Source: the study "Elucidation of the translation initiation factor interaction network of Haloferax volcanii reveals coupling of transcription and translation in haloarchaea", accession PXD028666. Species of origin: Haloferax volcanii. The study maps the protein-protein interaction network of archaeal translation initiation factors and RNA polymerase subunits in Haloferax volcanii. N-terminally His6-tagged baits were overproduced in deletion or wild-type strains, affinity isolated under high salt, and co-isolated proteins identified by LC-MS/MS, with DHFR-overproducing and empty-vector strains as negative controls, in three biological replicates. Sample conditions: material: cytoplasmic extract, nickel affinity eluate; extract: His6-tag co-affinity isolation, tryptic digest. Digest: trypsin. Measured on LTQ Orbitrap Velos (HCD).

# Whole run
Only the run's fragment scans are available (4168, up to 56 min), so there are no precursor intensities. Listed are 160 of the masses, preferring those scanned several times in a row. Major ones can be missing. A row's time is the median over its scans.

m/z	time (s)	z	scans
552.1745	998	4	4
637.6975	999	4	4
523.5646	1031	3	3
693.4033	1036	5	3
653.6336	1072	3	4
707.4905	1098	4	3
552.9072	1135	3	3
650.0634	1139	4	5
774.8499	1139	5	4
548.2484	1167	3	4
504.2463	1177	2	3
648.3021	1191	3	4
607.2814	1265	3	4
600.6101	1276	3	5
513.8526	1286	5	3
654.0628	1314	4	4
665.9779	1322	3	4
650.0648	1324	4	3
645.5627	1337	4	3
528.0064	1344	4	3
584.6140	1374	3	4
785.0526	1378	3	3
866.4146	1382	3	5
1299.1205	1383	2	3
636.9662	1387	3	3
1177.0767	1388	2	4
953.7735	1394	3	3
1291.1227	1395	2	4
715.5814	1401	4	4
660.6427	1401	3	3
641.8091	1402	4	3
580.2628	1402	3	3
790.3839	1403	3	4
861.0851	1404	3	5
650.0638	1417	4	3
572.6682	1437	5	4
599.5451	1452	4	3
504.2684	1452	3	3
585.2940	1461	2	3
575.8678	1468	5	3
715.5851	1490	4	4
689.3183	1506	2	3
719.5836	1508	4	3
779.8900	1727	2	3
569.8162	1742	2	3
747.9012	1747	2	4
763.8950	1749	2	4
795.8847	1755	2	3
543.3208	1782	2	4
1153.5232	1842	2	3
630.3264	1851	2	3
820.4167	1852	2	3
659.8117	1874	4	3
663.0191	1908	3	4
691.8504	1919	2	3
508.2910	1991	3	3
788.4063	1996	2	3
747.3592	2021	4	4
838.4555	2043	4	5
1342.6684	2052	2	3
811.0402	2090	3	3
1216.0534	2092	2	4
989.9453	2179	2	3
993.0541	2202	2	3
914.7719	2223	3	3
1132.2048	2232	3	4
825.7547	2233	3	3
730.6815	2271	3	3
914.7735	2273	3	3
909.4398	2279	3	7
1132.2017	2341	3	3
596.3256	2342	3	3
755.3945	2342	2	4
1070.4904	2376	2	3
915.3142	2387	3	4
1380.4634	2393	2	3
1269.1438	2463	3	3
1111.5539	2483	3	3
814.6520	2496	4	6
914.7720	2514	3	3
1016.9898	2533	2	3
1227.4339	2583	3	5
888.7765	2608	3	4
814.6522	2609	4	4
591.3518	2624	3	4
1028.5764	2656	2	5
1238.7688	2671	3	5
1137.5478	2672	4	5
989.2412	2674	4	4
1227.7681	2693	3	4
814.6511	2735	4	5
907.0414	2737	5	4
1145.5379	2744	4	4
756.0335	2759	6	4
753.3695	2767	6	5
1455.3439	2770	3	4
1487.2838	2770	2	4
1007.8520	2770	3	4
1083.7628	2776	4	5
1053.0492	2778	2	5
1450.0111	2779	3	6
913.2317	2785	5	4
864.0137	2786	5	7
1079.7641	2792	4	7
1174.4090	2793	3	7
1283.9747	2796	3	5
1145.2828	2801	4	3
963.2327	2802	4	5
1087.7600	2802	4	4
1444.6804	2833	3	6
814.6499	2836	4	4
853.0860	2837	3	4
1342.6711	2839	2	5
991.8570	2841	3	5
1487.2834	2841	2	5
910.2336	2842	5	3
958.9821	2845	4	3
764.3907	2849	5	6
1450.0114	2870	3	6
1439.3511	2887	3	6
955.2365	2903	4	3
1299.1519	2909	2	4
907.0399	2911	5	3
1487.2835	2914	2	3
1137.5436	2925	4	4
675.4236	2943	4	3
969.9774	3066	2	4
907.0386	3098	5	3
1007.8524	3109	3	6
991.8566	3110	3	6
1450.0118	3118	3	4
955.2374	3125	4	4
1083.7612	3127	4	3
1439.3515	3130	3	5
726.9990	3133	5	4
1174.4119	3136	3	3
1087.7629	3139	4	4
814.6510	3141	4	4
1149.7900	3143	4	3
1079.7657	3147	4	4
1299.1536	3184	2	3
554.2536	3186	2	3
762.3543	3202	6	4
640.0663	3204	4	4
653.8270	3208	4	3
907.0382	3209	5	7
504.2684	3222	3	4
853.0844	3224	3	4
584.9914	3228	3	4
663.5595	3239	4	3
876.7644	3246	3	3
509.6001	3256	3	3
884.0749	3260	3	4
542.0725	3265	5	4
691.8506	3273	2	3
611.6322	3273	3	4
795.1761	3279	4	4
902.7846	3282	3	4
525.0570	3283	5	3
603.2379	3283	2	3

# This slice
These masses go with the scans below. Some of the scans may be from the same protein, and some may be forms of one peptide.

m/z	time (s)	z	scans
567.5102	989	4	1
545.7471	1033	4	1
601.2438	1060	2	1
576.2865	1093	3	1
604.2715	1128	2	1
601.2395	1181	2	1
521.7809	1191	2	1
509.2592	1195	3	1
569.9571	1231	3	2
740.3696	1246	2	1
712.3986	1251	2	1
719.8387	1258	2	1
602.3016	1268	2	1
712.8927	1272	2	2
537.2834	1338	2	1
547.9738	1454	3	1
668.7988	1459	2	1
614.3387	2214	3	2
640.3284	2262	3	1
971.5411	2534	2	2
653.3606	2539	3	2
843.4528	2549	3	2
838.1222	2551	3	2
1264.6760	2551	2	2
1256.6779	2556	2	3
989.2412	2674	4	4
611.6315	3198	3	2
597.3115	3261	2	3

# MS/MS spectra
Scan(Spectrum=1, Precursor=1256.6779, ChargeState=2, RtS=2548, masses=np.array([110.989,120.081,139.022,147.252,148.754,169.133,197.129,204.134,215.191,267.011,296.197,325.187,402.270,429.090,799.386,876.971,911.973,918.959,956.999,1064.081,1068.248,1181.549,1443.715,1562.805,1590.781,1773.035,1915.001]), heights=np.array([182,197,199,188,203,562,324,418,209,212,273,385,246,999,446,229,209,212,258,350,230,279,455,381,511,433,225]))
Annotation:
ion	m/z
immonium F	120.081
y2	204.134
int. PVV	296.197
int. PLN	325.187
y4	402.270
b7	799.386
b13	1443.715
b14	1590.781
Peptide matches:
1) DAIDRIDGLETLMFPLNPVVVGK: probable, 90%
From: Aldo/keto reductase (JK351_04475, A0A8T5CLV1)

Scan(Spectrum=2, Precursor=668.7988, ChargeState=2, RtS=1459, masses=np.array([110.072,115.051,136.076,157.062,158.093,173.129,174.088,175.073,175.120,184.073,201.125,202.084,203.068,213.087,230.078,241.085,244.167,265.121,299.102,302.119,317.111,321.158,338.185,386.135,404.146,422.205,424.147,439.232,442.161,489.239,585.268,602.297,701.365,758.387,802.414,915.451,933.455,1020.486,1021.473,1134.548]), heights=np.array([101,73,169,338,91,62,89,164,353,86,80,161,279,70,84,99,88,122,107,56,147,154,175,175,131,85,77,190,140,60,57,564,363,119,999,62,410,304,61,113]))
Annotation:
ion	m/z
immonium Y	136.076
y1-NH3	158.093
int. TV-CO	173.129
int. NS-CO	174.088
a2	175.073
y1	175.120
int. NS-H2O	184.073
int. TV	201.125
int. NS	202.084
b2	203.068
int. DN	230.078
int. YT	265.121
b3-H2O	299.102
b3	317.111
y2-NH3	321.158
y2	338.185
b4-H2O	386.135
b4	404.146
y3-NH3	422.205
y3	439.232
y4-NH3	585.268
y4	602.297
y5	701.365
y6	802.414
y7-H2O	915.451
y7	933.455
y8	1020.486
Peptide matches:
1) SDNSMTVYTYR: secure, 99%
From: Helix-turn-helix domain-containing protein (JK351_18535, A0A8T5C8S0)

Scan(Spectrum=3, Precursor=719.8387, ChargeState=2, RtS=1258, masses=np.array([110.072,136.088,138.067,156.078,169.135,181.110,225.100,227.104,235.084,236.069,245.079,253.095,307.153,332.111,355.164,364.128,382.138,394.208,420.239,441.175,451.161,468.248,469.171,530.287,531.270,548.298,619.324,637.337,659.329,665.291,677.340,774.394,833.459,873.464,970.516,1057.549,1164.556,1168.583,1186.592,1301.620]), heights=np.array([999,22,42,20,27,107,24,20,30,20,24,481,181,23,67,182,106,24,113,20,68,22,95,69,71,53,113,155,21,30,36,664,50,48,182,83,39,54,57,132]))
Annotation: none made
Peptide matches: none found

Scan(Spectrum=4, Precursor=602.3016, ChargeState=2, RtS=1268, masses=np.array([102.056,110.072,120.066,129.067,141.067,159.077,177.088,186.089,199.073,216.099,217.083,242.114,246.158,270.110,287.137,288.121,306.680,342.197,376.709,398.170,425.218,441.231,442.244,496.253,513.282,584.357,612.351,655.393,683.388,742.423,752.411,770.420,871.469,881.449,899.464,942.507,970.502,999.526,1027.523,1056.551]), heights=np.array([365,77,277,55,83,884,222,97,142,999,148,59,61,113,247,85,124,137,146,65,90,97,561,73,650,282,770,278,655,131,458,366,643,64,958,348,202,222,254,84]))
Annotation:
ion	m/z
y1-H2O	102.056
y1	120.066
int. AG	129.067
y2-H2O	159.077
y2	177.088
int. AGG	186.089
int. SE-H2O	199.073
y3-H2O	216.099
int. SE	217.083
int. ASE-H2O	270.110
y4-H2O	287.137
int. ASE	288.121
b6 2+	306.680
b7 2+	342.197
b8-H2O 2+	376.709
b4-NH3	425.218
b9-H2O 2+	441.231
b4	442.244
b5-NH3	496.253
b5	513.282
a6	584.357
b6	612.351
a7	655.393
b7	683.388
a8	742.423
b8-H2O	752.411
b8	770.420
a9	871.469
b9-H2O	881.449
b9	899.464
a10	942.507
b10	970.502
a11	999.526
b11	1027.523
Peptide matches:
1) RAVDAVASEAGGT: secure, 99%
From: Putative nickel insertion protein (larC, A0A8T5C467)

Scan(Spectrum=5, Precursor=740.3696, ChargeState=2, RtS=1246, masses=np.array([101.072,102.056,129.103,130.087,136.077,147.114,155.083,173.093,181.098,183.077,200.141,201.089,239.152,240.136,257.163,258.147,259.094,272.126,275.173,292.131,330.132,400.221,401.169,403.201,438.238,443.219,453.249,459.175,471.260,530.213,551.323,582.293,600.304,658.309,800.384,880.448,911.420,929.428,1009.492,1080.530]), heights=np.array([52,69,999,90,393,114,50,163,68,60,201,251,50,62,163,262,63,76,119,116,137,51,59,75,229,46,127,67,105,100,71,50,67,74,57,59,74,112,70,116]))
Annotation:
ion	m/z
immonium Q	101.072
a1	102.056
y1-H2O	129.103
y1-NH3	130.087
immonium Y	136.077
y1	147.114
a2	173.093
b2-H2O	183.077
int. AK	200.141
b2	201.089
y2-H2O	257.163
y2-NH3	258.147
int. EE	259.094
b3	272.126
y2	275.173
int. YQ	292.131
int. EAE	330.132
b4	400.221
int. AEAE	401.169
y3	438.238
int. AEEI	443.219
b5-H2O	453.249
int. EAEE	459.175
b5	471.260
y4	551.323
b6-H2O	582.293
b6	600.304
b8	800.384
y7	880.448
b9-H2O	911.420
b9	929.428
y8	1009.492
y9	1080.530
Peptide matches:
1) EAAKAEAEEIYQK: secure, 99%
From: Coiled-coil protein (JK351_14170, A0A8T5CDR1)

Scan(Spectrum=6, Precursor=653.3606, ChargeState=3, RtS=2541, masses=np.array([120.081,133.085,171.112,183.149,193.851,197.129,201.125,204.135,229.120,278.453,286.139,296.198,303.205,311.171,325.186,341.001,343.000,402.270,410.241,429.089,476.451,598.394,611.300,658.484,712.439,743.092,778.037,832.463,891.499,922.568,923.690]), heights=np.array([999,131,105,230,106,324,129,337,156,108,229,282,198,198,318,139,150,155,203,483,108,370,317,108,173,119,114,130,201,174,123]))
Annotation:
ion	m/z
immonium F	120.081
int. GL	171.112
int. PV	197.129
a2	201.125
y2	204.135
b2	229.120
b3	286.139
int. PVV	296.198
y3	303.205
int. NPV	311.171
int. PLN	325.186
y4	402.270
int. NPVV	410.241
y6	598.394
b6-H2O	611.300
y7	712.439
y9	922.568
Peptide matches:
1) IDGLETLM(+15.99)FPLNPVVVGK: probable, 90%
From: Aldo/keto reductase (JK351_04475, A0A8T5CLV1)

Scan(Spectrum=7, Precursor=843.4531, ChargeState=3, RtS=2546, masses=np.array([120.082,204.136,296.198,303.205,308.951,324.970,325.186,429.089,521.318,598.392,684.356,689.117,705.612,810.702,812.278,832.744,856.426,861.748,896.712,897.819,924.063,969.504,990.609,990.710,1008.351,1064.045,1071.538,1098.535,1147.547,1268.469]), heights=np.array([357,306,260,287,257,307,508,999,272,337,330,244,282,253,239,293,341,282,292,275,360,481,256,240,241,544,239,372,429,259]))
Compared with scan 6, the neutral mass is about 570.28 Da heavier. Recurring here: that scan's y2, y3 and y6. Moved by the same mass: that scan's b3 to 856.426 (b8 here).
Annotation:
ion	m/z
immonium F	120.082
y2	204.136
int. PVV	296.198
y3	303.205
int. PLN	325.186
y6	598.392
b6	684.356
b8	856.426
b9	969.504
b19 2+	1064.045
b10	1098.535
Peptide matches:
1) DAIDRIDGLETLM(+15.99)FPLNPVVVGK: probable, 90%
From: Aldo/keto reductase (JK351_04475, A0A8T5CLV1)

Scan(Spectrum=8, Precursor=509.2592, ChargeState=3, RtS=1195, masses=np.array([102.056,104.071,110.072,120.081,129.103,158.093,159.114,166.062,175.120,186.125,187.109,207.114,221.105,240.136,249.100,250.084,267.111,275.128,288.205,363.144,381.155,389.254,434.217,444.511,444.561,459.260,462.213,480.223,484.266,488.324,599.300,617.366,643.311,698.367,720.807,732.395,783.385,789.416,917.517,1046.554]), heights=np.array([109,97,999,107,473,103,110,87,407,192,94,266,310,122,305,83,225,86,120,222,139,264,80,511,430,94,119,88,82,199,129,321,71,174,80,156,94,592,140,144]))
Annotation:
ion	m/z
a1	102.056
immonium H	110.072
y1-NH3	158.093
y1	175.120
y3-H2O 2+	186.125
b2-H2O	249.100
b2	267.111
y2	288.205
b3-H2O	363.144
b3	381.155
y3	389.254
y8 2+	459.260
b4-H2O	462.213
b4	480.223
y4	488.324
y5	617.366
y6	732.395
y7	789.416
y8	917.517
y9	1046.554
Peptide matches:
1) EHNVEKGDEVTIR: secure, 99%
From: AbrB/MazE/SpoVT family DNA-binding domain-containing protein (FQA18_03420, A0A558GDY4)

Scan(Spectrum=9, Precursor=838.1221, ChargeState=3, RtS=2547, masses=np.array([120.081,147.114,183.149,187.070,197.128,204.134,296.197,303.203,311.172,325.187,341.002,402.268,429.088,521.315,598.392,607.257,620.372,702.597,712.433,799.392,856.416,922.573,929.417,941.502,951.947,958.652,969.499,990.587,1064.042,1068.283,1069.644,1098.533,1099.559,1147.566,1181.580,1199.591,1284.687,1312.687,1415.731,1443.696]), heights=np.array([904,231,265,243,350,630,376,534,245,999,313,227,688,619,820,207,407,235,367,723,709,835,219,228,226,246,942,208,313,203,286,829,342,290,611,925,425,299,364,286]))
Same neutral mass as scan 1, at another charge and at about the same time. Shared peaks include that scan's b7, b13, y2 and y4.
Annotation:
ion	m/z
immonium F	120.081
y1	147.114
b2	187.070
int. PV	197.128
y2	204.134
int. PVV	296.197
y3	303.203
int. NPV	311.172
int. PLN	325.187
y4	402.268
y6	598.392
int. PLNPVV	620.372
y7	712.433
b7	799.392
b8	856.416
y9	922.573
a9	941.502
b9	969.499
y10	1069.644
b10	1098.533
b11-H2O	1181.580
b11	1199.591
a12	1284.687
b12	1312.687
b13	1443.696
Peptide matches:
1) DAIDRIDGLETLMFPLNPVVVGK: secure, 99%
From: Aldo/keto reductase (JK351_04475, A0A8T5CLV1)

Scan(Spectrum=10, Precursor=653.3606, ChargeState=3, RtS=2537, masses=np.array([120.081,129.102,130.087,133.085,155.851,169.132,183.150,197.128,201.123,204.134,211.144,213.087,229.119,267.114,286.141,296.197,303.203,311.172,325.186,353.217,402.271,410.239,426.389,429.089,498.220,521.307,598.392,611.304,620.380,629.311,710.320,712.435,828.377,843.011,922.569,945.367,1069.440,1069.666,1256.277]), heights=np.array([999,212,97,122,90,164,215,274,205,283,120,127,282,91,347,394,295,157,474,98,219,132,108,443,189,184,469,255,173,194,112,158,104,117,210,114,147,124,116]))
Same precursor as scan 6 and at about the same time. Shared peaks include that scan's b2, b3, y2, y3, y4, y6, y7 and y9.
Annotation:
ion	m/z
immonium F	120.081
y1-H2O	129.102
y1-NH3	130.087
int. PV-CO	169.132
int. PL-CO	183.150
int. PV	197.128
a2	201.123
y2	204.134
int. PL	211.144
b2	229.119
b3	286.141
int. PVV	296.197
y3	303.203
int. NPV	311.172
int. PLN	325.186
y4	402.271
int. NPVV	410.239
int. PLNPV	521.307
y6	598.392
b6-H2O	611.304
int. PLNPVV	620.380
b6	629.311
y7	712.435
y9	922.569
Peptide matches:
1) IDGLETLM(+15.99)FPLNPVVVGK: secure, 99%
From: Aldo/keto reductase (JK351_04475, A0A8T5CLV1)

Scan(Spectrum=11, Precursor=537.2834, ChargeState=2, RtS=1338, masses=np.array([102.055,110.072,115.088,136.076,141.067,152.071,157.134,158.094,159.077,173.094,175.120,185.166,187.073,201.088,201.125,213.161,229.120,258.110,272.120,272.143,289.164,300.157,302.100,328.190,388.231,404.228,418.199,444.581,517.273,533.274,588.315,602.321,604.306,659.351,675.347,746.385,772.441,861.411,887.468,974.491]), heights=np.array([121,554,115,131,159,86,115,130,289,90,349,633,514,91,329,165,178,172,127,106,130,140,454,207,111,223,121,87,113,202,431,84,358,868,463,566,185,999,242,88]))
Annotation:
ion	m/z
immonium E	102.055
int. TG-H2O	141.067
y1-NH3	158.094
int. TG	159.077
int. AT	173.094
y1	175.120
a2	185.166
int. DA	187.073
int. AE	201.088
int. LD-CO	201.125
b2	213.161
int. LD	229.120
int. DAA	258.110
int. LDA	300.157
b3	328.190
y4	404.228
y5	533.274
y6	604.306
y7	675.347
y8	746.385
y9	861.411
y10	974.491
Peptide matches:
1) VLDAAAEATGR: secure, 99%
From: Isocitrate dehydrogenase [NADP] (icd, D4GU92)

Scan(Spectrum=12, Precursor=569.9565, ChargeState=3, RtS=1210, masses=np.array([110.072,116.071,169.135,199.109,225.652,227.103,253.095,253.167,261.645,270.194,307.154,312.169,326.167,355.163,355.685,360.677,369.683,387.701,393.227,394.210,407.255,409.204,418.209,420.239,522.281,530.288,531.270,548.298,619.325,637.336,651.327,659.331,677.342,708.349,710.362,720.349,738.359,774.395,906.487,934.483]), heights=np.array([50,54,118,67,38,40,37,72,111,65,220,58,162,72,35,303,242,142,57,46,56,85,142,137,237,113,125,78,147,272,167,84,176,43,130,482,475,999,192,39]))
Annotation: none made
Peptide matches: no reliable match

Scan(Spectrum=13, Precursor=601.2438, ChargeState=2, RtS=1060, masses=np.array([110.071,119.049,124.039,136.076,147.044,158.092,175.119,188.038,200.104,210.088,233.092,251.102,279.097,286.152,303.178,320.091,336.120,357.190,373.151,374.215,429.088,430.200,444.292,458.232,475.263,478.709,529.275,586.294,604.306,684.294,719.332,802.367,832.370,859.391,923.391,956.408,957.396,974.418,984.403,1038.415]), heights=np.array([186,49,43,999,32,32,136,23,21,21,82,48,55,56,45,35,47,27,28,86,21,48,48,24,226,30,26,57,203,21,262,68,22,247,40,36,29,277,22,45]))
Annotation:
ion	m/z
immonium Y	136.076
y1-NH3	158.092
y1	175.119
int. AQ	200.104
a2	251.102
b2	279.097
y2-NH3	286.152
y2	303.178
int. N(+0.98)GM(+15.99)	320.091
b3	336.120
y3-NH3	357.190
y3	374.215
y4-NH3	458.232
y4	475.263
y5-H2O	586.294
y5	604.306
y6	719.332
y7-CH4SO	802.367
y8-CH4SO	859.391
y8	923.391
y9-CH4SO	974.418
y9	1038.415
Peptide matches:
1) YN(+0.98)GM(+15.99)DETAQR: secure, 99%
From: Aldo/keto reductase (JK351_04475, A0A8T5CLV1)

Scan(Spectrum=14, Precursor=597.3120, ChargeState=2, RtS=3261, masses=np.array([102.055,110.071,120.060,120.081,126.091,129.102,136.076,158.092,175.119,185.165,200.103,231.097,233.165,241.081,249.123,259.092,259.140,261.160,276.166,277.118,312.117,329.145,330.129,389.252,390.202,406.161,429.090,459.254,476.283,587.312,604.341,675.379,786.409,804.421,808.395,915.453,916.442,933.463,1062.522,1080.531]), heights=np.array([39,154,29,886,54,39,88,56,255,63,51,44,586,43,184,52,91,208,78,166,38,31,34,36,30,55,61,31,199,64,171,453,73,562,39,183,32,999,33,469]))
Annotation:
ion	m/z
immonium E	102.055
immonium F	120.081
y1-NH3	158.092
y1	175.119
int. AQ	200.103
int. EE-CO	231.097
a2	233.165
int. EE-H2O	241.081
int. FE-CO	249.123
int. EE	259.092
y2-NH3	259.140
b2	261.160
y2	276.166
int. FE	277.118
int. EEA-H2O	312.117
int. EAQ	329.145
int. EEA	330.129
y3	389.252
b3	390.202
int. FEE	406.161
y4-NH3	459.254
y4	476.283
y5-NH3	587.312
y5	604.341
y6	675.379
y7-H2O	786.409
y7	804.421
y8-H2O	915.453
y8-NH3	916.442
y8	933.463
y9-H2O	1062.522
y9	1080.531
Peptide matches:
1) IFEEAQSLTR: secure, 99%
From: Uncharacterized protein (JK351_12400, A0A8T5CMQ5)

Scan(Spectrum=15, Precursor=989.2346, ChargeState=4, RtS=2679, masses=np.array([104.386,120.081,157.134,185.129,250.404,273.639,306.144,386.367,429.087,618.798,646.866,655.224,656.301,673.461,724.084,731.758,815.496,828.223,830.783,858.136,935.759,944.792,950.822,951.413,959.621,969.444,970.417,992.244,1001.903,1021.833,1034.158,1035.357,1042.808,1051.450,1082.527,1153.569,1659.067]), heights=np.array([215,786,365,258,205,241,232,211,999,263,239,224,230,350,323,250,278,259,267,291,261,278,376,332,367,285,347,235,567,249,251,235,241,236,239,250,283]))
Annotation:
ion	m/z
immonium F	120.081
a2	157.134
b2	185.129
int. TFG	306.144
b13-H2O 2+	618.798
b10-H2O	951.413
b10	969.444
b11	1082.527
b12	1153.569
Peptide matches:
1) ALGDTGHESTIATFGAIALNWLEQEGANQM(+15.99)VEHVLSK: uncertain, 60%
From: Aldo/keto reductase (JK351_04475, A0A8T5CLV1), if the peptide is right

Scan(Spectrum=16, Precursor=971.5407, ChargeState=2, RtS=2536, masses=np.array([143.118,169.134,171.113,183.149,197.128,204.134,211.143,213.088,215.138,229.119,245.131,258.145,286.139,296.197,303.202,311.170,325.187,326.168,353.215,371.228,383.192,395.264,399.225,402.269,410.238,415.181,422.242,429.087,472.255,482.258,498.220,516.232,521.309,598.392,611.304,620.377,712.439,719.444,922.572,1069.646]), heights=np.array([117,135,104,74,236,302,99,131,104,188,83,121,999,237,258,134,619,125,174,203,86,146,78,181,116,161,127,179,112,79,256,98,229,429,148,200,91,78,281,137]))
Against scan 6, this peptide measures about 15.99 Da lighter. Recurring here: that scan's b2, b3, y2, y3, y4, y6, y7 and y9.
Annotation:
ion	m/z
int. GL-CO	143.118
int. PV-CO	169.134
int. GL	171.113
int. PL-CO	183.149
int. PV	197.128
y2	204.134
int. PL	211.143
int. TL	215.138
b2	229.119
int. LM	245.131
a3	258.145
b3	286.139
int. PVV	296.197
y3	303.202
int. NPV	311.170
int. PLN	325.187
a4	371.228
int. PVVV	395.264
b4	399.225
y4	402.269
int. NPVV	410.238
int. DGLE	415.181
int. PLNP	422.242
int. FPLN	472.255
int. PLNPV	521.309
y6	598.392
b6-H2O	611.304
int. PLNPVV	620.377
y7	712.439
y9	922.572
y10	1069.646
Peptide matches:
1) IDGLETLMFPLNPVVVGK: secure, 99%
From: Aldo/keto reductase (JK351_04475, A0A8T5CLV1)

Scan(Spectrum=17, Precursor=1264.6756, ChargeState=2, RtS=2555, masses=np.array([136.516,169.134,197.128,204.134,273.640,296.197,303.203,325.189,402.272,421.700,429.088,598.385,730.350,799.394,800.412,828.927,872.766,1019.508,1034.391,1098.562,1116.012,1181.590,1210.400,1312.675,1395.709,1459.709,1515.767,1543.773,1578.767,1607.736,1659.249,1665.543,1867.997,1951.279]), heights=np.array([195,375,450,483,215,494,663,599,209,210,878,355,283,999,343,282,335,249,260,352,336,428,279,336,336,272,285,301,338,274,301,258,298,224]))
Against scan 9, this peptide measures about 15.99 Da heavier. Recurring here: scan 9's b7, b12, y2, y3 and y4. Moved by the same mass: scan 9's b13 to 1459.709.
Annotation:
ion	m/z
y2	204.134
int. PVV	296.197
y3	303.203
int. PLN	325.189
y4	402.272
b7	799.394
b11-H2O	1181.590
b12	1312.675
b13-CH4SO	1395.709
b13	1459.709
Peptide matches:
1) DAIDRIDGLETLM(+15.99)FPLNPVVVGK: probable, 90%
From: Aldo/keto reductase (JK351_04475, A0A8T5CLV1)

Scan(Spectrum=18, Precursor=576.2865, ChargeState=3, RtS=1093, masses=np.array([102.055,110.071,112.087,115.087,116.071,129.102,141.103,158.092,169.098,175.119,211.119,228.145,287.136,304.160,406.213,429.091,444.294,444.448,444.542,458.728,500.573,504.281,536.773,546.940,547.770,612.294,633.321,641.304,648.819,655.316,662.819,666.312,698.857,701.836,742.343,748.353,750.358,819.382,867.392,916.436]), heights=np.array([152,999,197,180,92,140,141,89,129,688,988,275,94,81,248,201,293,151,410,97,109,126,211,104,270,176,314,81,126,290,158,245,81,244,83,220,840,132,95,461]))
Annotation:
ion	m/z
immonium E	102.055
immonium R-NH3	112.087
int. PA-CO	141.103
y1-NH3	158.092
int. PA	169.098
y1	175.119
b2-NH3	211.119
b2	228.145
y2-NH3	287.136
y2	304.160
b8 2+	406.213
y8 2+	458.728
y14 3+	500.573
y4	504.281
y9 2+	536.773
b11 2+	547.770
b12 2+	612.294
y5	633.321
b7	655.316
b13 2+	662.819
y12 2+	666.312
y13 2+	701.836
y6	748.353
y14 2+	750.358
y7	819.382
y8	916.436
Peptide matches:
1) ARPAGSDRPADETVER: secure, 99%
From: Uncharacterized protein (JK351_05280, A0A8T5CVZ9)

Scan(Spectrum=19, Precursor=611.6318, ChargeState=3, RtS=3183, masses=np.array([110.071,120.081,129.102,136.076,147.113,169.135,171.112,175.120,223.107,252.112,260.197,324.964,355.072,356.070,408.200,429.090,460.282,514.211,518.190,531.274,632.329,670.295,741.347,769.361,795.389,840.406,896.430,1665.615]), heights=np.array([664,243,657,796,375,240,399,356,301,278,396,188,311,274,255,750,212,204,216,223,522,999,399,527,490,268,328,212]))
Annotation:
ion	m/z
immonium H	110.071
immonium F	120.081
a2	129.102
immonium Y	136.076
y1	147.113
int. VA	171.112
int. NH	252.112
y2	260.197
b4	408.200
y4	460.282
y6	632.329
b6	670.295
b7	769.361
y7	795.389
b8	840.406
y8	896.430
Peptide matches:
1) GVNHFDVAPTYGDAELK: secure, 99%
From: Aldo/keto reductase (JK351_04475, A0A8T5CLV1)

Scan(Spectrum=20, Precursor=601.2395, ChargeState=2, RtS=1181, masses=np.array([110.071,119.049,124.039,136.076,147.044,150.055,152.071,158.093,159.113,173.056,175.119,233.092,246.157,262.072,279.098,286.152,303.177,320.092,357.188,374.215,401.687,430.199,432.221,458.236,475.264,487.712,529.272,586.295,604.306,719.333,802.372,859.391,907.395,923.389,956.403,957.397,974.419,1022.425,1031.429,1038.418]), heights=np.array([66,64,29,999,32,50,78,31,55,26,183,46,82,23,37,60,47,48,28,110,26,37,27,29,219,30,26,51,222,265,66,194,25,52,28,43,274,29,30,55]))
Same precursor as scan 13, but 2 min later. Shared peaks include scan 13's y1, y2, y3, y4, y5, y6, y8 and y9.
Annotation:
ion	m/z
immonium Y	136.076
y1-NH3	158.093
int. N(+0.98)G	173.056
y1	175.119
b2-NH3	262.072
b2	279.098
y2-NH3	286.152
y2	303.177
int. N(+0.98)GM(+15.99)	320.092
y3-NH3	357.188
y3	374.215
y4-NH3	458.236
y4	475.264
y5-H2O	586.295
y5	604.306
y6	719.333
y7-CH4SO	802.372
y8-CH4SO	859.391
y8	923.389
y9-CH4SO	974.419
y9	1038.418
Peptide matches:
1) YN(+0.98)GM(+15.99)DETAQR: secure, 99%
From: Aldo/keto reductase (JK351_04475, A0A8T5CLV1)

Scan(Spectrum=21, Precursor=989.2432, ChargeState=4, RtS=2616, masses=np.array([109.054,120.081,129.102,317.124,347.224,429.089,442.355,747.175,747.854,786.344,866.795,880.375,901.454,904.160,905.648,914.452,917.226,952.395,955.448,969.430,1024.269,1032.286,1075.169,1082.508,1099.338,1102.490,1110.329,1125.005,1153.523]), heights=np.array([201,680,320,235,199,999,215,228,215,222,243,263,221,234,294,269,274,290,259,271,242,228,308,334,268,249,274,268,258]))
Annotation:
ion	m/z
immonium F	120.081
y1-H2O	129.102
y3	347.224
y16 2+	914.452
b10	969.430
b11	1082.508
Peptide matches:
1) ALGDTGHESTIATFGAIALNWLEQEGANQM(+15.99)VEHVLSK: uncertain, 60%
From: Aldo/keto reductase (JK351_04475, A0A8T5CLV1), if the peptide is right

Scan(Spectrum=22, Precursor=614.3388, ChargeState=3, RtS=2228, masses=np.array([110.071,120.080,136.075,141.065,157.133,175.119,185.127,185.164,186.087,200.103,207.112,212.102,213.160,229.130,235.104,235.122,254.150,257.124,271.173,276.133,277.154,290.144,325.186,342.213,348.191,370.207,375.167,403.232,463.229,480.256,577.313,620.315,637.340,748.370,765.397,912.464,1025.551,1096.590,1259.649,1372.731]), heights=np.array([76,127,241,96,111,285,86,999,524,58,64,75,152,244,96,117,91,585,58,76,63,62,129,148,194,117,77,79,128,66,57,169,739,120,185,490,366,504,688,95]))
Annotation: none made
Peptide matches: no confident match

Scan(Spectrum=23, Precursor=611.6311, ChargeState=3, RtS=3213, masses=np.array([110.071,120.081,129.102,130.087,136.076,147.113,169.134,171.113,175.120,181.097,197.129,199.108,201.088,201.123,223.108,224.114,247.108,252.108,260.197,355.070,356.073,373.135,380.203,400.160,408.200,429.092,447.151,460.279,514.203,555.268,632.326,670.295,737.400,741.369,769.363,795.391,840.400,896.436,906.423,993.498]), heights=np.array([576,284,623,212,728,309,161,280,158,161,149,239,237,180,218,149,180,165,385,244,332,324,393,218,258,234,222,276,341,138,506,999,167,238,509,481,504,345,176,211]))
The same precursor as scan 19. The peaks in common include scan 19's b7, b8, y1, y2, y4, y6, y7 and y8.
Annotation:
ion	m/z
immonium H	110.071
immonium F	120.081
a2	129.102
y1-NH3	130.087
immonium Y	136.076
y1	147.113
int. VA	171.113
int. PT-H2O	181.097
int. PT	199.108
int. AE	201.088
int. NH-CO	224.114
int. NH	252.108
y2	260.197
int. GDAE	373.135
a4	380.203
int. HFD	400.160
b4	408.200
y4	460.279
int. NHFD	514.203
b5	555.268
y6	632.326
b6	670.295
a7	741.369
b7	769.363
y7	795.391
b8	840.400
y8	896.436
y9	993.498
Peptide matches:
1) GVNHFDVAPTYGDAELK: secure, 99%
From: Aldo/keto reductase (JK351_04475, A0A8T5CLV1)

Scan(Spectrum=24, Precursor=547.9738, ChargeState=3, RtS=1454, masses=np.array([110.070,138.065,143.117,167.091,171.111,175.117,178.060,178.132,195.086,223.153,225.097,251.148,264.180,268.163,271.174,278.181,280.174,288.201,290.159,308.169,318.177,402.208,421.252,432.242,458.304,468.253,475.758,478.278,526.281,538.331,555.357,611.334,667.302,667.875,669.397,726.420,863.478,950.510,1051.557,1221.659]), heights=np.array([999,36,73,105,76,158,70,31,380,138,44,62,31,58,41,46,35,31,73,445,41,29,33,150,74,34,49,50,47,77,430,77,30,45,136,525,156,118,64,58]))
Annotation:
ion	m/z
immonium H	110.070
a2	143.117
int. GH-CO	167.091
b2	171.111
y1	175.117
int. GH	195.086
int. HI-CO	223.153
int. SH	225.097
int. HI	251.148
int. PGL	268.163
y2-NH3	271.174
y5 2+	278.181
a3	280.174
y2	288.201
b3-H2O	290.159
b3	308.169
b4	421.252
y8 2+	432.242
y4	458.304
y9 2+	475.758
b5	478.278
y10 2+	526.281
y5-NH3	538.331
y5	555.357
y12 2+	611.334
y13 2+	667.875
y6	669.397
y7	726.420
y8	863.478
y9	950.510
y10	1051.557
y12	1221.659
Peptide matches:
1) IGHIGLTSHGNPGLIR: probable, 90%
From: Aldo/keto reductase (JK351_04475, A0A8T5CLV1)

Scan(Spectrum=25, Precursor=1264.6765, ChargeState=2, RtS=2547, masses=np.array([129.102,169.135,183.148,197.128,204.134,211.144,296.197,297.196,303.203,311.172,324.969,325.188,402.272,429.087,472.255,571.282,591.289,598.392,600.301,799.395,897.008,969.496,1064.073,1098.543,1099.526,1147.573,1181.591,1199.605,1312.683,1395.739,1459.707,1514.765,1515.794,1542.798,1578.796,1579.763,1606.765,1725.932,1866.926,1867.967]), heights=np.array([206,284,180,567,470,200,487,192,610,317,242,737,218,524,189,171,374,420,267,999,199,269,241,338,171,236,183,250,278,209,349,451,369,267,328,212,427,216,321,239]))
The same neutral mass as scan 7, in a different charge state and at about the same time. Shared peaks include that scan's b9, b10, y2, y3 and y6.
Annotation:
ion	m/z
y1-H2O	129.102
int. PV-CO	169.135
int. PL-CO	183.148
int. PV	197.128
y2	204.134
int. PL	211.144
int. PVV	296.197
y3	303.203
int. NPV	311.172
int. PLN	325.188
y4	402.272
int. FPLN	472.255
b5	571.282
b11-H2O 2+	591.289
y6	598.392
b11 2+	600.301
b7	799.395
b9	969.496
b10	1098.543
b11-H2O	1181.591
b11	1199.605
b12	1312.683
b13	1459.707
b14	1606.765
Peptide matches:
1) DAIDRIDGLETLM(+15.99)FPLNPVVVGK: secure, 99%
From: Aldo/keto reductase (JK351_04475, A0A8T5CLV1)

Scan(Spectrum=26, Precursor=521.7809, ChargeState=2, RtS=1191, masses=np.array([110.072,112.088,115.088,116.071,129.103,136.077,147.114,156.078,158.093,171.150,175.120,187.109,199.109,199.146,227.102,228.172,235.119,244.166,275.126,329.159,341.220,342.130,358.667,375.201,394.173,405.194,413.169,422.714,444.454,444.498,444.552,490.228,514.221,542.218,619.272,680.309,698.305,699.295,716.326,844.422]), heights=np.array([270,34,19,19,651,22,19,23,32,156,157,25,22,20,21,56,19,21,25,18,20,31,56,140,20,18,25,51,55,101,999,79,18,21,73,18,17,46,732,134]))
Annotation:
ion	m/z
immonium R-NH3	112.088
y1-NH3	158.093
a2	171.150
y1	175.120
b2	199.146
int. PED	342.130
y6 2+	358.667
y3	375.201
int. PEDA	413.169
y7 2+	422.714
y4	490.228
y5	619.272
y6-NH3	699.295
y6	716.326
y7	844.422
Peptide matches:
1) VVKPEDAER: secure, 99%
From: Putative nickel insertion protein (larC, A0A8T5C467)

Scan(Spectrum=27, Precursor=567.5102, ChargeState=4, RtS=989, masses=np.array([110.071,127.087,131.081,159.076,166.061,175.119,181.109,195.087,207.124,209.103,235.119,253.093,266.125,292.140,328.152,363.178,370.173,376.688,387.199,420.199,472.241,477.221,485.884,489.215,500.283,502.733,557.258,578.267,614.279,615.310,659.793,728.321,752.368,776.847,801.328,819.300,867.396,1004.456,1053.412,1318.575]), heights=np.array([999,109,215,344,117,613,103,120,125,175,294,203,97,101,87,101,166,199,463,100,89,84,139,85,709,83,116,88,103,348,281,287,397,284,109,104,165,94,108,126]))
Annotation:
ion	m/z
immonium H	110.071
a2	131.081
b2	159.076
y1	175.119
int. HA-CO	181.109
int. GH	195.087
int. HP-CO	207.124
int. HA	209.103
int. HP	235.119
int. HD	253.093
int. GHA	266.125
int. PGH	292.140
int. PGHA	363.178
b5	370.173
y6 2+	376.688
y3	387.199
int. PHGQ	420.199
y12 3+	485.884
y4	500.283
y8 2+	502.733
b7	578.267
y5	615.310
y11 2+	659.793
y12 2+	728.321
y6	752.368
y13 2+	776.847
y7	867.396
y8	1004.456
y11	1318.575
Peptide matches:
1) TGGPGHAHPHGQEHDHDIPDR: secure, 99%
From: Uncharacterized protein (JK351_12400, A0A8T5CMQ5)

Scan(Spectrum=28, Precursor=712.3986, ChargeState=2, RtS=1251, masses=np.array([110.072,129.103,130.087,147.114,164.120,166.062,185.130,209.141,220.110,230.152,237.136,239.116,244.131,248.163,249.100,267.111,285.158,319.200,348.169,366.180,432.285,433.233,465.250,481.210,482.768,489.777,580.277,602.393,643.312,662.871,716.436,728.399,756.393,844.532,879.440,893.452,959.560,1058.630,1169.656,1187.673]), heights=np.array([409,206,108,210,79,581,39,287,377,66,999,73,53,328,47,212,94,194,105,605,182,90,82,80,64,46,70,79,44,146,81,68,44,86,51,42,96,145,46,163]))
Annotation:
ion	m/z
immonium H	110.072
y1-H2O	129.103
y1-NH3	130.087
y1	147.114
int. LA	185.130
a2	209.141
y2-H2O	230.152
b2	237.136
int. HE-CO	239.116
int. DK	244.131
y2	248.163
int. HE-H2O	249.100
int. HE	267.111
int. NGI	285.158
y3	319.200
b3-H2O	348.169
b3	366.180
y4	432.285
b4	465.250
int. HEVD	481.210
b5	580.277
y6	602.393
y12 2+	662.871
y7	716.436
y8	844.532
b8	879.440
y9	959.560
y10	1058.630
y11-H2O	1169.656
y11	1187.673
Peptide matches:
1) VHEVDKNGILATK: secure, 99%
From: Putative nickel insertion protein (larC, A0A8T5C467)

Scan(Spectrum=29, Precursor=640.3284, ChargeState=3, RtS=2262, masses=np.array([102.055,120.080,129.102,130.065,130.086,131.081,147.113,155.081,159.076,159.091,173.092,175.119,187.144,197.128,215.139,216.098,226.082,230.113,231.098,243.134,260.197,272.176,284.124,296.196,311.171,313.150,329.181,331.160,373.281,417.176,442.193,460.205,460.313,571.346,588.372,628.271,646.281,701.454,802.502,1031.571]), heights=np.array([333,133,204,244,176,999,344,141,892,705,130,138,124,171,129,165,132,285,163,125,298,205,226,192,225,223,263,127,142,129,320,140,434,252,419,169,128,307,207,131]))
Annotation:
ion	m/z
immonium E	102.055
y1-H2O	129.102
y1-NH3	130.086
a2	131.081
y1	147.113
int. AT-H2O	155.081
b2	159.076
immonium W	159.091
int. AT	173.092
y3 2+	187.144
int. TI-H2O	197.128
int. TI	215.139
int. QS	216.098
b3	230.113
int. TE	231.098
int. LE	243.134
y2	260.197
int. IQS-H2O	311.171
b4-H2O	313.150
int. IQS	329.181
b4	331.160
y3	373.281
int. TEW	417.176
b5-H2O	442.193
b5	460.205
y4	460.313
y5-NH3	571.346
y5	588.372
b6-H2O	628.271
b6	646.281
y6	701.454
y7	802.502
y9	1031.571
Peptide matches:
1) SAATEWLENDTIQSLLK: secure, 99%
From: Lrp/AsnC family transcriptional regulator (JK351_17830, A0A8T5C575)

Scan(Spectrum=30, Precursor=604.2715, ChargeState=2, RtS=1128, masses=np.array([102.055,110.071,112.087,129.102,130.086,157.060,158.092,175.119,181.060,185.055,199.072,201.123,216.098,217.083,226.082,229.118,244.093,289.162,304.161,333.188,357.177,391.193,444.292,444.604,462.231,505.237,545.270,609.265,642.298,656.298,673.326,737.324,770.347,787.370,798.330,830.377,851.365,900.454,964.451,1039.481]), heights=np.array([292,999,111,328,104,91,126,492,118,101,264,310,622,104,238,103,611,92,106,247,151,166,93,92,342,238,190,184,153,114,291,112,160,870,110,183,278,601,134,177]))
Annotation:
ion	m/z
immonium E	102.055
immonium R-NH3	112.087
y1-NH3	158.092
y1	175.119
a2	216.098
b2-H2O	226.082
b2	244.093
y2	304.161
b3	357.177
y3	391.193
y4	462.231
y5-CH4SO	545.270
y5	609.265
y6-CH4SO	673.326
y6	737.324
y7-CH4SO	787.370
y7	851.365
y8-CH4SO	900.454
y8	964.451
Peptide matches:
1) NELNQM(+15.99)ASER: secure, 99%
From: Coiled-coil protein (JK351_14170, A0A8T5CDR1)

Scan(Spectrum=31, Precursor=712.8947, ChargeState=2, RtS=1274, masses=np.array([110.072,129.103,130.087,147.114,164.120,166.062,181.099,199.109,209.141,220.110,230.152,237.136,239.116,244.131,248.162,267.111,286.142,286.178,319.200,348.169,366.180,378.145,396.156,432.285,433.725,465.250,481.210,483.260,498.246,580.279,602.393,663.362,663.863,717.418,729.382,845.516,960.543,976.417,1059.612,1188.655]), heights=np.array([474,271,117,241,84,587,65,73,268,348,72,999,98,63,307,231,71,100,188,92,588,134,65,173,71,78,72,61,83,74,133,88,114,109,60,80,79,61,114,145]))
Relative to scan 28, the neutral mass is about 0.99 Da heavier. Recurring here: that scan's b3, b4, b5, y1, y2, y3, y4 and y6. Moved by the same mass: scan 28's y7 to 717.418, y8 to 845.516, y9 to 960.543, y10 to 1059.612, y11 to 1188.655.
Annotation:
ion	m/z
immonium H	110.072
y1-H2O	129.103
y1-NH3	130.087
y1	147.114
a2	209.141
y2-H2O	230.152
b2	237.136
int. HE-CO	239.116
int. DK	244.131
y2	248.162
int. HE	267.111
int. N(+0.98)GI	286.142
int. LAT	286.178
y3	319.200
b3-H2O	348.169
b3	366.180
y4	432.285
b4	465.250
int. HEVD	481.210
b5	580.279
y6	602.393
y12 2+	663.362
y12 2+ isotope	663.863
y7	717.418
y8	845.516
y9	960.543
y10	1059.612
y11	1188.655
Peptide matches:
1) VHEVDKN(+0.98)GILATK: secure, 99%
From: Putative nickel insertion protein (larC, A0A8T5C467)

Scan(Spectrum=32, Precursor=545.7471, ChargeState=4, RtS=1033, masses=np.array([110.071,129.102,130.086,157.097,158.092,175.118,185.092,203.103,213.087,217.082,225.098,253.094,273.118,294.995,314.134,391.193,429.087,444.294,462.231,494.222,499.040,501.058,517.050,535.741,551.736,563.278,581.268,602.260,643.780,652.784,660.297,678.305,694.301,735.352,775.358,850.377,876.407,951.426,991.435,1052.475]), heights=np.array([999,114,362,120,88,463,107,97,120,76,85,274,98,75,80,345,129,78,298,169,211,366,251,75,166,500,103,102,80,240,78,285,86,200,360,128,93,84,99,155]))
Annotation:
ion	m/z
immonium H	110.071
y1-NH3	158.092
y1	175.118
b2-H2O	185.092
b2	203.103
int. PD	213.087
int. TD	217.082
int. HD-CO	225.098
int. HD	253.094
y2-NH3	273.118
int. DTP	314.134
y3	391.193
y4	462.231
y5	563.278
b12-H2O 2+	643.780
b12 2+	652.784
y6-H2O	660.297
y6	678.305
b13-H2O 2+	694.301
y7	775.358
y8	876.407
y9	991.435
b10	1052.475
Peptide matches:
1) TTDSRPAAHDHDTPDTATDR: secure, 99%
From: CGCGG family rSAM-modified RiPP protein (JK351_08665, A0A8T5CYH3)

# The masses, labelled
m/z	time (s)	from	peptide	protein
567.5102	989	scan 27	TGGPGHAHPHGQEHDHDIPDR	Uncharacterized protein (A0A8T5CMQ5)
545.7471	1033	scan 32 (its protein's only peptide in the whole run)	TTDSRPAAHDHDTPDTATDR	CGCGG family rSAM-modified RiPP protein (A0A8T5CYH3) (rests on one peptide)
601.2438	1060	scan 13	YN(+0.98)GM(+15.99)DETAQR	Aldo/keto reductase (A0A8T5CLV1)
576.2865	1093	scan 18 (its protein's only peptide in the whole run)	ARPAGSDRPADETVER	Uncharacterized protein (A0A8T5CVZ9) (rests on one peptide)
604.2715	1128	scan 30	NELNQM(+15.99)ASER	Coiled-coil protein (A0A8T5CDR1)
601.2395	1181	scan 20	YN(+0.98)GM(+15.99)DETAQR	Aldo/keto reductase (A0A8T5CLV1)
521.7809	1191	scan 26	VVKPEDAER	larC
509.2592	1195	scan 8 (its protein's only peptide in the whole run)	EHNVEKGDEVTIR	AbrB/MazE/SpoVT family DNA-binding domain-containing protein (A0A558GDY4) (rests on one peptide)
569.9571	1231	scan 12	unlabelled	-
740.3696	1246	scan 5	EAAKAEAEEIYQK	Coiled-coil protein (A0A8T5CDR1)
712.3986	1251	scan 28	VHEVDKNGILATK	larC
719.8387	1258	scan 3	unlabelled	-
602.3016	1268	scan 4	RAVDAVASEAGGT	larC
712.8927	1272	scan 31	VHEVDKN(+0.98)GILATK	larC
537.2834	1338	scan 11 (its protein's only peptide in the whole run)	VLDAAAEATGR	icd (rests on one peptide)
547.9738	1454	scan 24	IGHIGLTSHGNPGLIR	Aldo/keto reductase (A0A8T5CLV1)
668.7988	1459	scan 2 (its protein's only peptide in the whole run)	SDNSMTVYTYR	Helix-turn-helix domain-containing protein (A0A8T5C8S0) (rests on one peptide)
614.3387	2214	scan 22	unlabelled	-
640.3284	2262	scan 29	SAATEWLENDTIQSLLK	Lrp/AsnC family transcriptional regulator (A0A8T5C575)
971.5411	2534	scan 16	IDGLETLMFPLNPVVVGK	Aldo/keto reductase (A0A8T5CLV1)
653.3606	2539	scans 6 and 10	IDGLETLM(+15.99)FPLNPVVVGK	Aldo/keto reductase (A0A8T5CLV1)
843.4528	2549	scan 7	DAIDRIDGLETLM(+15.99)FPLNPVVVGK	Aldo/keto reductase (A0A8T5CLV1)
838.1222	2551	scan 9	DAIDRIDGLETLMFPLNPVVVGK	Aldo/keto reductase (A0A8T5CLV1)
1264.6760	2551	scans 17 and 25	DAIDRIDGLETLM(+15.99)FPLNPVVVGK	Aldo/keto reductase (A0A8T5CLV1)
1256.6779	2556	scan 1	DAIDRIDGLETLMFPLNPVVVGK	Aldo/keto reductase (A0A8T5CLV1)
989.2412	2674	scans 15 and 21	ALGDTGHESTIATFGAIALNWLEQEGANQM(+15.99)VEHVLSK (uncertain)	Aldo/keto reductase (A0A8T5CLV1), if the peptide is right
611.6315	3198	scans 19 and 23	GVNHFDVAPTYGDAELK	Aldo/keto reductase (A0A8T5CLV1)
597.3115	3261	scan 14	IFEEAQSLTR	Uncharacterized protein (A0A8T5CMQ5)

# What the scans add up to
- Scans 1, 6, 7, 9, 10, 13, 16, 17, 19, 20, 23, 24 and 25: 5 peptides of Aldo/keto reductase (JK351_04475, A0A8T5CLV1). These scans cover residues 42-58, 136-174 and 266-275 of its 294 residues. Scans 15 and 21 may belong here too.
- Scans 4, 26, 28 and 31: 3 peptides of Putative nickel insertion protein (larC, A0A8T5C467). These scans cover residues 44-56, 391-399 and 481-493 of its 493 residues.
- Scans 5 and 30: 2 peptides of Coiled-coil protein (JK351_14170, A0A8T5CDR1). These scans cover residues 49-58 and 274-286 of its 307 residues.
- Scans 14 and 27: 2 peptides of Uncharacterized protein (JK351_12400, A0A8T5CMQ5). These scans cover residues 76-96 and 117-126 of its 172 residues.